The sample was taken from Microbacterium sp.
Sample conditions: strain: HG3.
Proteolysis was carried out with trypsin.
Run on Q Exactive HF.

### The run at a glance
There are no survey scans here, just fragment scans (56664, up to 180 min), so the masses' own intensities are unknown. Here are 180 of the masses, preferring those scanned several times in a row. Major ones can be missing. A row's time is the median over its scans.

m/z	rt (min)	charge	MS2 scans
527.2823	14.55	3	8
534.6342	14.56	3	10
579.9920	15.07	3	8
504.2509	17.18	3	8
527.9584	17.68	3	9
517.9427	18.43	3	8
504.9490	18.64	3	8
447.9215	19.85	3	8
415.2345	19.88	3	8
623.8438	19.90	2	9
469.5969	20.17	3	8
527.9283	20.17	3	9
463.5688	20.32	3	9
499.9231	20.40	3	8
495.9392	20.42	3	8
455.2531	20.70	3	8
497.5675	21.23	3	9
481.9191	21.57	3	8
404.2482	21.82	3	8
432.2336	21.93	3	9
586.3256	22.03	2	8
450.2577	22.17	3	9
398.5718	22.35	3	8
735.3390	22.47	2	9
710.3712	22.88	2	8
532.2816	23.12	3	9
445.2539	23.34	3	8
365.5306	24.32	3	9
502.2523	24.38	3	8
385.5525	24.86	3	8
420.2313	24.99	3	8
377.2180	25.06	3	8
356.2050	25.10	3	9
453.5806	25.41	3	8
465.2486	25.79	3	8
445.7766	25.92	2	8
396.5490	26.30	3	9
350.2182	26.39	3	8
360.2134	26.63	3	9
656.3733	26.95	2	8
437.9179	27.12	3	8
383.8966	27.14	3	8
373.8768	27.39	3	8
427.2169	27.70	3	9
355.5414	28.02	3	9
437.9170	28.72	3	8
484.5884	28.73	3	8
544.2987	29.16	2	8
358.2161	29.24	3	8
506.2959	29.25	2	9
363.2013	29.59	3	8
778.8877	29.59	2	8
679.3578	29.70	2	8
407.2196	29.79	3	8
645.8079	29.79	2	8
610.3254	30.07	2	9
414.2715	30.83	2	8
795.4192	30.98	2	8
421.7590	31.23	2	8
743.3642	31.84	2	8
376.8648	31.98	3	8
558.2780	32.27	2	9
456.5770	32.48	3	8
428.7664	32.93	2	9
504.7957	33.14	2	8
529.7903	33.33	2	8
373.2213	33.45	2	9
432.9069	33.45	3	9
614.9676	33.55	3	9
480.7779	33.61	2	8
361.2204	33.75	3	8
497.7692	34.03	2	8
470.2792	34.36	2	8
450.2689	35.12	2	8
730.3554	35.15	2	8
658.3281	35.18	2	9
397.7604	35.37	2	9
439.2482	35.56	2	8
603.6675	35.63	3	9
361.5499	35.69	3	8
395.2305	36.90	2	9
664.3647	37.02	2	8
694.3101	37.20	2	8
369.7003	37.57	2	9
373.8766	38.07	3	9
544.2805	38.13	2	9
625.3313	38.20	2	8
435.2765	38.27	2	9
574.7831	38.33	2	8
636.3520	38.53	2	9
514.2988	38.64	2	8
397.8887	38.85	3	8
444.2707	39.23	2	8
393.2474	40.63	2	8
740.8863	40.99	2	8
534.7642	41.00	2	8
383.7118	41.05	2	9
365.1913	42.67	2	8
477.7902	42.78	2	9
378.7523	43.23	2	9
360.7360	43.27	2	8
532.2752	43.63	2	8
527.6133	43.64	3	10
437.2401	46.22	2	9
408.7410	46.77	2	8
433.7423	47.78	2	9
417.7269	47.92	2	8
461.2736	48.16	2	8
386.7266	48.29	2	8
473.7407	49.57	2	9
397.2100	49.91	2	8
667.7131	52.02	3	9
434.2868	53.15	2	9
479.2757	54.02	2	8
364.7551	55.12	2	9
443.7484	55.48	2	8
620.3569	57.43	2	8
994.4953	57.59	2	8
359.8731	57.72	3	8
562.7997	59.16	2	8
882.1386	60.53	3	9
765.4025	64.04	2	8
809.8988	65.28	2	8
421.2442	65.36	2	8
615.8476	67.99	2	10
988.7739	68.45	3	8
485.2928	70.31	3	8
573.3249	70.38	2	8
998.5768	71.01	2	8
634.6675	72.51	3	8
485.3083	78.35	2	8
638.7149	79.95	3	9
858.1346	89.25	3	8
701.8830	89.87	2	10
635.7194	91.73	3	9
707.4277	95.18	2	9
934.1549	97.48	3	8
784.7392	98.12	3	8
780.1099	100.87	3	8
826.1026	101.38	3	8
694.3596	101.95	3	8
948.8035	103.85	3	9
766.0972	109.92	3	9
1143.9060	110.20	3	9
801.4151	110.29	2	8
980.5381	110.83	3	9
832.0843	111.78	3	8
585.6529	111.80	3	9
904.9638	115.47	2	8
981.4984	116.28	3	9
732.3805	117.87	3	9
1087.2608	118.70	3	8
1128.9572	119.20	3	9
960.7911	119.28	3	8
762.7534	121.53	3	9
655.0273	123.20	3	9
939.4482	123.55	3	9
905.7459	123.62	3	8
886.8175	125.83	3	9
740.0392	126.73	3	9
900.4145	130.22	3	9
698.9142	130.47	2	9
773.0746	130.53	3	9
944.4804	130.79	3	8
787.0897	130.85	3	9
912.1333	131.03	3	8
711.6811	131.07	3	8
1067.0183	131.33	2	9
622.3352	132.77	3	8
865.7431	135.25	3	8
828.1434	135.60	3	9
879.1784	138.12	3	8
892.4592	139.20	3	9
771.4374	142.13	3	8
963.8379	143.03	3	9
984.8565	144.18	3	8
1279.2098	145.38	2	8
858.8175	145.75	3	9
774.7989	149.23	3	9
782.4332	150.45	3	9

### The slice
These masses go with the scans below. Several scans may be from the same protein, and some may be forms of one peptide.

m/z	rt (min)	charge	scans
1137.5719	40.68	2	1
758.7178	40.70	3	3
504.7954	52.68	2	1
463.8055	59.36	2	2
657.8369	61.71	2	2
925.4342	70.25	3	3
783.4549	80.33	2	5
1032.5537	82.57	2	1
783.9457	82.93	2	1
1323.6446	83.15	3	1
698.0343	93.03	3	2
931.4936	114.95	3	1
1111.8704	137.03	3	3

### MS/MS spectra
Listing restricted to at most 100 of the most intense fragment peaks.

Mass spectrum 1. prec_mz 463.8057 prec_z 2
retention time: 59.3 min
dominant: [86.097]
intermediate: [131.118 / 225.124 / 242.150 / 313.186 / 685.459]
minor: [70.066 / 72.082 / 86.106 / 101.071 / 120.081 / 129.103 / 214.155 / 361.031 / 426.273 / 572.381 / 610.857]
Peptide call: IQIALQLK (prob. 90%)
Annotated peaks: immonium L/I at 86.097, immonium Q at 101.071, y1-H2O at 129.103, a2 at 214.155, b2-NH3 at 225.124, b2 at 242.150, internal QIA at 313.186, b4 at 426.273, y5 at 572.381, y6 at 685.459

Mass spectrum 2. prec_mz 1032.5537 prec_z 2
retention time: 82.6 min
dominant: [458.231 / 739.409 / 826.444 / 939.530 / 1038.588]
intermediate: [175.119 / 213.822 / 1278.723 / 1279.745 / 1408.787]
Peptide call: AVLGEGEEQLVLSPAIPADR (prob. 90%)
Annotated peaks: y1 at 175.119, y4 at 458.231, y7 at 739.409, y8 at 826.444, y9 at 939.530, y10 at 1038.588, y12 at 1279.745, y13 at 1408.787

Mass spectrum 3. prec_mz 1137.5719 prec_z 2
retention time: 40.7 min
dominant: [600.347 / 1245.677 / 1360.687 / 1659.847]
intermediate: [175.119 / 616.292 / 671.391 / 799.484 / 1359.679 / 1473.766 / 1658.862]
Peptide call: TDKDGVWIDSQTEKAPNLTR (prob. 90%)
Annotated peaks: y1 at 175.119, y5 at 600.347, b6 at 616.292, y6 at 671.391, y7 at 799.484, y12 at 1359.679, y14 at 1658.862

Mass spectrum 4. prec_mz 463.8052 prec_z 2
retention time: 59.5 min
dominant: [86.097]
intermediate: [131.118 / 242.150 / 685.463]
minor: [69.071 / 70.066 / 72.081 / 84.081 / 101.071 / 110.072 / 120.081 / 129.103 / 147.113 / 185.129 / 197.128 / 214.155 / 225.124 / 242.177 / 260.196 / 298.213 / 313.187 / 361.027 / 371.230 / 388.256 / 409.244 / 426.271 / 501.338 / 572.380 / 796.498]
The same precursor as scan 1 and at about the same time. The peaks in common include scan 1's b2, b4, y5 and y6.
Peptide call: IQIALQLK (prob. 99%)
Annotated peaks: immonium K-NH3 at 84.081, immonium L/I at 86.097, immonium Q at 101.071, y1-H2O at 129.103, y1 at 147.113, internal IA at 185.129, a2 at 214.155, b2-NH3 at 225.124, b2 at 242.150, y2 at 260.196, internal IAL at 298.213, internal QIA at 313.187, y3-NH3 at 371.230, y3 at 388.256, b4-NH3 at 409.244, b4 at 426.271, y4 at 501.338, y5 at 572.380, y6 at 685.463, y7-NH3 at 796.498

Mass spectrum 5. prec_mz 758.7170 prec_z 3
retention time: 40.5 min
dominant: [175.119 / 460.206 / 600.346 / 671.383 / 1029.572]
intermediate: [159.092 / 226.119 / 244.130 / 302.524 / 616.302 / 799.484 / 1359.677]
The same neutral mass as scan 3, at another charge and at about the same time. Recurring here: that scan's b6, y1, y5, y6, y7 and y12.
Peptide call: TDKDGVWIDSQTEKAPNLTR (prob. 90%)
Annotated peaks: immonium W at 159.092, y1 at 175.119, internal DK at 244.130, b4 at 460.206, y5 at 600.346, b6 at 616.302, y6 at 671.383, y7 at 799.484, y9 at 1029.572, y12 at 1359.677

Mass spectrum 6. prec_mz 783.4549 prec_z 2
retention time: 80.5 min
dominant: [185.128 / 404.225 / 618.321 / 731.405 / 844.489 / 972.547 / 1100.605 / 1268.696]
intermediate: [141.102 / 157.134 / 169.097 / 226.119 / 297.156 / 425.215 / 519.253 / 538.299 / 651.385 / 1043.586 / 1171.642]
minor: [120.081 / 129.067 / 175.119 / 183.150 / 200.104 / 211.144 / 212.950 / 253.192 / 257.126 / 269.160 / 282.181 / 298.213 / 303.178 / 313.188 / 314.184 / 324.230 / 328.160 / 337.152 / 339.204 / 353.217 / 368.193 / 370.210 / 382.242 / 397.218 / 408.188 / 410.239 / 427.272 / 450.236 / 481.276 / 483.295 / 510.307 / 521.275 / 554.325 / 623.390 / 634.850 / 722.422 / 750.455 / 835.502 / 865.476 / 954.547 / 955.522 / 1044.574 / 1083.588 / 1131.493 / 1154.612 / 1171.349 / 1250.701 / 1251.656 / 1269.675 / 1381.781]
Peptide call: IALPAGAQLIVDTQR (prob. 75%) / LALPAGAQLIVDTQR (prob. 25%)
Mass alone cannot separate the I and L versions.
Annotated peaks for the leading candidate: internal AG at 129.067, internal PA-CO at 141.102, a2 at 157.134, internal PA at 169.097, y1 at 175.119, internal LP-CO at 183.150, b2 at 185.128, internal AQ at 200.104, internal LP at 211.144, internal PAG at 226.119, internal GAQ at 257.126, internal ALP at 282.181, internal PAGA at 297.156, b3 at 298.213, y2 at 303.178, internal AQL at 313.188, internal AGAQ at 328.160, internal LPAG at 339.204, internal ALPA at 353.217, internal GAQL at 370.210, y3 at 404.225, internal PAGAQ at 425.215, y4 at 519.253, internal PAGAQL at 538.299, y5 at 618.321, y12++ at 634.850, b8 at 722.422, y6 at 731.405, b9 at 835.502, y7 at 844.489, y8-NH3 at 955.522, y8 at 972.547, y9 at 1043.586, y10-NH3 at 1083.588, y10 at 1100.605, y11-NH3 at 1154.612, y11 at 1171.642, y12 at 1268.696, y13 at 1381.781

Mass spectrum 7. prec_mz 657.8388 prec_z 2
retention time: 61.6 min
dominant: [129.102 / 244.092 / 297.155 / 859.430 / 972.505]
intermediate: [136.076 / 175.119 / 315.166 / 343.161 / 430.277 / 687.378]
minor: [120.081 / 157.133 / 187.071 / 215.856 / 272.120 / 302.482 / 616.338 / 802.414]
Peptide call: ADGVLGDAADLAAR (prob. 99%)
Annotated peaks: y1 at 175.119, b2 at 187.071, b3 at 244.092, a4 at 315.166, b4 at 343.161, y4 at 430.277, y6 at 616.338, y7 at 687.378, y8 at 802.414, y9 at 859.430, y10 at 972.505

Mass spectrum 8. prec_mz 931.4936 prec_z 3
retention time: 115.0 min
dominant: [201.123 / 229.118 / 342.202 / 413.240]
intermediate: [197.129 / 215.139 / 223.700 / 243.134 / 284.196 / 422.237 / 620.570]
Peptide call: unassigned

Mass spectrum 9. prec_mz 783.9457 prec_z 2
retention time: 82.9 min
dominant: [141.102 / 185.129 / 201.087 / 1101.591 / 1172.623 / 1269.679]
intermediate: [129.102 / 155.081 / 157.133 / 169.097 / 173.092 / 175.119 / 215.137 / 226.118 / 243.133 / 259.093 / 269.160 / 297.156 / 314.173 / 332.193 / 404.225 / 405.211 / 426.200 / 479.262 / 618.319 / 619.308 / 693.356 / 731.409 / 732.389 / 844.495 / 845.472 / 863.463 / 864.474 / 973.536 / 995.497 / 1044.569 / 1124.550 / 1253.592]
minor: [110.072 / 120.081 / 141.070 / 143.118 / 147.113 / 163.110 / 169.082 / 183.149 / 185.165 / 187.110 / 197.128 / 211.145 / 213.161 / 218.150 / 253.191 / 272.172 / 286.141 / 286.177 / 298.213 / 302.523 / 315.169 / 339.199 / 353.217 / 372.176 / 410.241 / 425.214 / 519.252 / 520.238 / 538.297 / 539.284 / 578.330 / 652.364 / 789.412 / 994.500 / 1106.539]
Peptide call: IALPAGAQLIVDTQ[Deamidated]R (prob. 45%) / IALPAGAQ[Deamidated]LIVDTQR (prob. 35%) / LALPAGAQLIVDTQ[Deamidated]R (prob. 10%)
Annotated peaks for the leading candidate: internal PA-CO at 141.102, a2 at 157.133, internal PA at 169.097, y1 at 175.119, internal LP-CO at 183.149, b2 at 185.129, internal IV-CO at 185.165, internal LP at 211.145, internal IV at 213.161, internal PAG at 226.118, internal PAGA at 297.156, b3 at 298.213, internal ALPA at 353.217, y3 at 405.211, internal PAGAQ at 425.214, y4 at 520.238, internal PAGAQL at 538.297, y5 at 619.308, y6 at 732.389, y7 at 845.472, y8 at 973.536, y9 at 1044.569, y10 at 1101.591, y11 at 1172.623, y12 at 1269.679

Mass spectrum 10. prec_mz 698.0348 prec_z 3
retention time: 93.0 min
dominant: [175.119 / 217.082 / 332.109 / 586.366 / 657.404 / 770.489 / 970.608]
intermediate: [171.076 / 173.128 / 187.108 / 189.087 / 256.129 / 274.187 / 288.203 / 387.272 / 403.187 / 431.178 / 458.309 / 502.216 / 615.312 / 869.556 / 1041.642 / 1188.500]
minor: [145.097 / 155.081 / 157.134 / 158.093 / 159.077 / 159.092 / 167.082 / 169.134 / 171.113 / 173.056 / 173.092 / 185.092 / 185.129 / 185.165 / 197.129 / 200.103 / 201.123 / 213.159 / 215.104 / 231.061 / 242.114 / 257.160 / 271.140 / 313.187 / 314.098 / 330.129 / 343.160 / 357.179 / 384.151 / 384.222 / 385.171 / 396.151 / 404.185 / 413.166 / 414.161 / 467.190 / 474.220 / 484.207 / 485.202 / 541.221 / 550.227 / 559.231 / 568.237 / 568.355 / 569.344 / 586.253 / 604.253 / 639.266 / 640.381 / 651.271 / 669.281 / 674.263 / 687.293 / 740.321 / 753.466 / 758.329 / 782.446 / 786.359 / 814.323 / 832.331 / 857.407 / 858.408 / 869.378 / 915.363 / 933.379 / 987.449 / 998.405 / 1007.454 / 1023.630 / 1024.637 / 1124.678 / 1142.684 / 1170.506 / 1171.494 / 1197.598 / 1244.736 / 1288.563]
Peptide call: GADVRTYAGGSAIDTAQLAVR (prob. 60%) / anything else (prob. 40%)
Annotated peaks: y1-NH3 at 158.093, y1 at 175.119, y2-NH3 at 257.160, y2 at 274.187, internal AQL at 313.187, b4 at 343.160, internal AQLA at 384.222, y4 at 458.309, y5-NH3 at 569.344, y5 at 586.366, y6-NH3 at 640.381, y6 at 657.404

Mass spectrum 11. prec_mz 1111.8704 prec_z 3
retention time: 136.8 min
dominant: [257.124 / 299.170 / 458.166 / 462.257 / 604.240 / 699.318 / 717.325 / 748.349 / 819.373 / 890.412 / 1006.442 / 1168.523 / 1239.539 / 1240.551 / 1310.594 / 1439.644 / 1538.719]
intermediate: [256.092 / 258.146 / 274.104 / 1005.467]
Peptide call: DGTMAGAITQDPIGIGAQVVQAAYDAANGDSVEK (prob. 90%)
Annotated peaks: b3-H2O at 256.092, internal GAQ at 257.124, y2-H2O at 258.146, b3 at 274.104, internal AQV at 299.170, b5-H2O at 458.166, y4 at 462.257, b7 at 604.240, b8-H2O at 699.318, b8 at 717.325, y7 at 748.349, y8 at 819.373, y9 at 890.412, y10 at 1005.467, y11 at 1168.523, y12 at 1239.539, y12 isotope at 1240.551, y13 at 1310.594

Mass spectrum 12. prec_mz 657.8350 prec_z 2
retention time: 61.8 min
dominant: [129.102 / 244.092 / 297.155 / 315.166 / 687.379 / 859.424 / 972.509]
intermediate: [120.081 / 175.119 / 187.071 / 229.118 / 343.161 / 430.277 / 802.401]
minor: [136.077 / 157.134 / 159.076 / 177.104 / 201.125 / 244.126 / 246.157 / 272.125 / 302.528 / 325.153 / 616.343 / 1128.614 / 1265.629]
The same precursor as scan 7 and at about the same time. Recurring here: scan 7's b4, y1, y4, y6, y7, y8, y9 and y10.
Peptide call: ADGVLGDAADLAAR (prob. 99%)
Annotated peaks: a2 at 159.076, y1 at 175.119, b2 at 187.071, internal DL-CO at 201.125, internal DL at 229.118, b3 at 244.092, y2 at 246.157, internal DGV at 272.125, a4 at 315.166, b4-H2O at 325.153, b4 at 343.161, y4 at 430.277, y6 at 616.343, y7 at 687.379, y8 at 802.401, y9 at 859.424, y10 at 972.509, y12 at 1128.614

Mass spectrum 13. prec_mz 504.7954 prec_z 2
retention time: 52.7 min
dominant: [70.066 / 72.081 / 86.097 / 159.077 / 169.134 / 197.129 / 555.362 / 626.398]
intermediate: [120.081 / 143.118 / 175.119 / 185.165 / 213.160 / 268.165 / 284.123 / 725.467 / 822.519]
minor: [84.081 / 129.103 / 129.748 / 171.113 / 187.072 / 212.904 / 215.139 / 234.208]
Peptide call: DAPVAPLGIR (prob. 99%)
Annotated peaks: immonium P at 70.066, immonium V at 72.081, immonium L/I at 86.097, internal VA-CO at 143.118, a2 at 159.077, internal PV-CO at 169.134, internal VA at 171.113, y1 at 175.119, b2 at 187.072, internal PV at 197.129, internal APV at 268.165, b3 at 284.123, y5 at 555.362, y6 at 626.398, y7 at 725.467, y8 at 822.519

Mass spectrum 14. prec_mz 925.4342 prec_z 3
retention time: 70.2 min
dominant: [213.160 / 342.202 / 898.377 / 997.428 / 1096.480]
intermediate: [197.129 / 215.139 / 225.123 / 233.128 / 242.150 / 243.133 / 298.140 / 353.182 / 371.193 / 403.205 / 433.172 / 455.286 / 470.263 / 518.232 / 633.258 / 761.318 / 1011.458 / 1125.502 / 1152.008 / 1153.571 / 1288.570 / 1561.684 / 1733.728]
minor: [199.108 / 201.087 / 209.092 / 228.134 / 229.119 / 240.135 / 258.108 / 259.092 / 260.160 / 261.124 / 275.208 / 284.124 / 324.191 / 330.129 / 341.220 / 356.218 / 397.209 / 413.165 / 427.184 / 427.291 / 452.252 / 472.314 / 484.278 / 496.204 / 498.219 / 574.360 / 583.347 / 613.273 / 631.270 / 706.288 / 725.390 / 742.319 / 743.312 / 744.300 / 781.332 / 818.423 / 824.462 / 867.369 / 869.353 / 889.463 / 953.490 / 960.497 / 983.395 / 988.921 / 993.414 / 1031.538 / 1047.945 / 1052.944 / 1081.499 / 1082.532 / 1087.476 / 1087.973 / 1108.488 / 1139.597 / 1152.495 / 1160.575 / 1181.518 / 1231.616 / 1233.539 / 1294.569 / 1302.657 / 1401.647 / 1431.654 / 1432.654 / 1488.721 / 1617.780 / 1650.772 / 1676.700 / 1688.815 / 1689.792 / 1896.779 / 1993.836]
Peptide call: VIELQPTPYGDC[Carbamidomethyl]LYNLHQDDNNR (prob. 99%)
Annotated peaks: internal PT at 199.108, b2 at 213.160, internal IE-CO at 215.139, internal IE-H2O at 225.123, internal NL at 228.134, internal PY-CO at 233.128, internal LQ at 242.150, internal IE at 243.133, internal PY at 261.124, b3-H2O at 324.191, b3 at 342.202, internal ELQ-H2O at 353.182, internal IEL at 356.218, internal ELQ at 371.193, y3 at 403.205, a4 at 427.291, internal PYGD at 433.172, b4 at 455.286, internal IELQ at 484.278, y4 at 518.232, b5 at 583.347, internal PTPYGD at 631.270, y5 at 633.258, internal PYGDC[Carbamidomethyl]L at 706.288, y6-H2O at 743.312, y6 at 761.318, y14++ at 867.369, y7 at 898.377, y16-NH3++ at 988.921, y16++ at 997.428, y8 at 1011.458, y17++ at 1047.945, y18-H2O++ at 1087.476, y18-NH3++ at 1087.973, y18++ at 1096.480, y9 at 1125.502, y10 at 1288.570, y11 at 1401.647, y12 at 1561.684, y13 at 1676.700, y14 at 1733.728, y15 at 1896.779, y16 at 1993.836

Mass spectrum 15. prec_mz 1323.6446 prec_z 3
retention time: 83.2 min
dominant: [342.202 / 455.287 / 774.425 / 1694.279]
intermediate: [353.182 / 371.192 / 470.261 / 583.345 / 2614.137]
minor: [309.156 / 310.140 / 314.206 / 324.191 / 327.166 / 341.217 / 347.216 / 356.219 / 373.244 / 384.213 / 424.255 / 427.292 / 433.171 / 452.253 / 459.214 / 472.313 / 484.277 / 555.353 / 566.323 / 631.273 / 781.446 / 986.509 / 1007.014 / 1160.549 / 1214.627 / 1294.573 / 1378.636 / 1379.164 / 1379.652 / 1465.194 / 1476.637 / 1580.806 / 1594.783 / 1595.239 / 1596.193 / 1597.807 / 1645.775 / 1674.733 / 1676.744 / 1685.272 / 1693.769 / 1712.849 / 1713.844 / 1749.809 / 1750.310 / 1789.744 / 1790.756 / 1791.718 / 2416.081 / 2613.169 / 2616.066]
Against scan 14, the neutral mass is about 1194.63 Da heavier. Shared peaks include that scan's b3, b4 and b5. Moved by the same mass, divided by the ion's charge: that scan's y3 to 1597.807 (y14 here), y4 to 1712.849 (y15 here), y18++ to 1693.769 (y29++ here).
Peptide call: VIELQPTPYGDC[Carbamidomethyl]LYNLHQDDNNRLNPDGTGWVVR (prob. 90%)
Annotated peaks: internal QPT-H2O at 309.156, a3 at 314.206, b3-H2O at 324.191, internal QPT at 327.166, b3 at 342.202, internal ELQ-H2O at 353.182, internal IEL at 356.219, internal ELQ at 371.192, a4 at 427.292, internal PYGD at 433.171, b4 at 455.287, internal IELQ at 484.277, a5 at 555.353, b5-NH3 at 566.323, b5 at 583.345, internal PTPYGD at 631.273, y7 at 774.425, b7 at 781.446, y9 at 986.509, y20++ at 1160.549, b23++ at 1378.636, y14-NH3 at 1580.806, y14 at 1597.807, y29-NH3++ at 1685.272, y29++ at 1693.769, y15 at 1712.849, y15 isotope at 1713.844

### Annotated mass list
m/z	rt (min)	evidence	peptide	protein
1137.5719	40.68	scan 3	TDKDGVWIDSQTEKAPNLTR	Uncharacterized protein (A0A4Y4B7N7)
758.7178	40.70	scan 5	TDKDGVWIDSQTEKAPNLTR	Uncharacterized protein (A0A4Y4B7N7)
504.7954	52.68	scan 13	DAPVAPLGIR	-
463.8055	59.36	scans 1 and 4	IQIALQLK	-
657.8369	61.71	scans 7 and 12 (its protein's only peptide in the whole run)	ADGVLGDAADLAAR	ATP/GTP-binding protein (A0A147FC77) (rests on one peptide)
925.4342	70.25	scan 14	VIELQPTPYGDC[Carbamidomethyl]LYNLHQDDNNR	Uncharacterized protein (A0A4Y4B7N7)
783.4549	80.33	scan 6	IALPAGAQLIVDTQR (I or L uncertain)	Uncharacterized protein (A0A4Y4B7N7)
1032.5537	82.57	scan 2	AVLGEGEEQLVLSPAIPADR	-
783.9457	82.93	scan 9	IALPAGAQLIVDTQ[Deamidated]R (site uncertain)	Uncharacterized protein (A0A4Y4B7N7)
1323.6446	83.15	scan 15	VIELQPTPYGDC[Carbamidomethyl]LYNLHQDDNNRLNPDGTGWVVR	Uncharacterized protein (A0A4Y4B7N7)
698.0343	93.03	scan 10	GADVRTYAGGSAIDTAQLAVR (uncertain)	-
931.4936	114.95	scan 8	not assigned	-
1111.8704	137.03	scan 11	DGTMAGAITQDPIGIGAQVVQAAYDAANGDSVEK	-

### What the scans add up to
- Scans 3, 5, 6, 9, 14 and 15: 4 peptides of Uncharacterized protein (F6W70_09220, A0A4Y4B7N7, Microbacterium maritypicum). These scans cover residues 68-87, 101-134 and 162-176 of its 257 residues.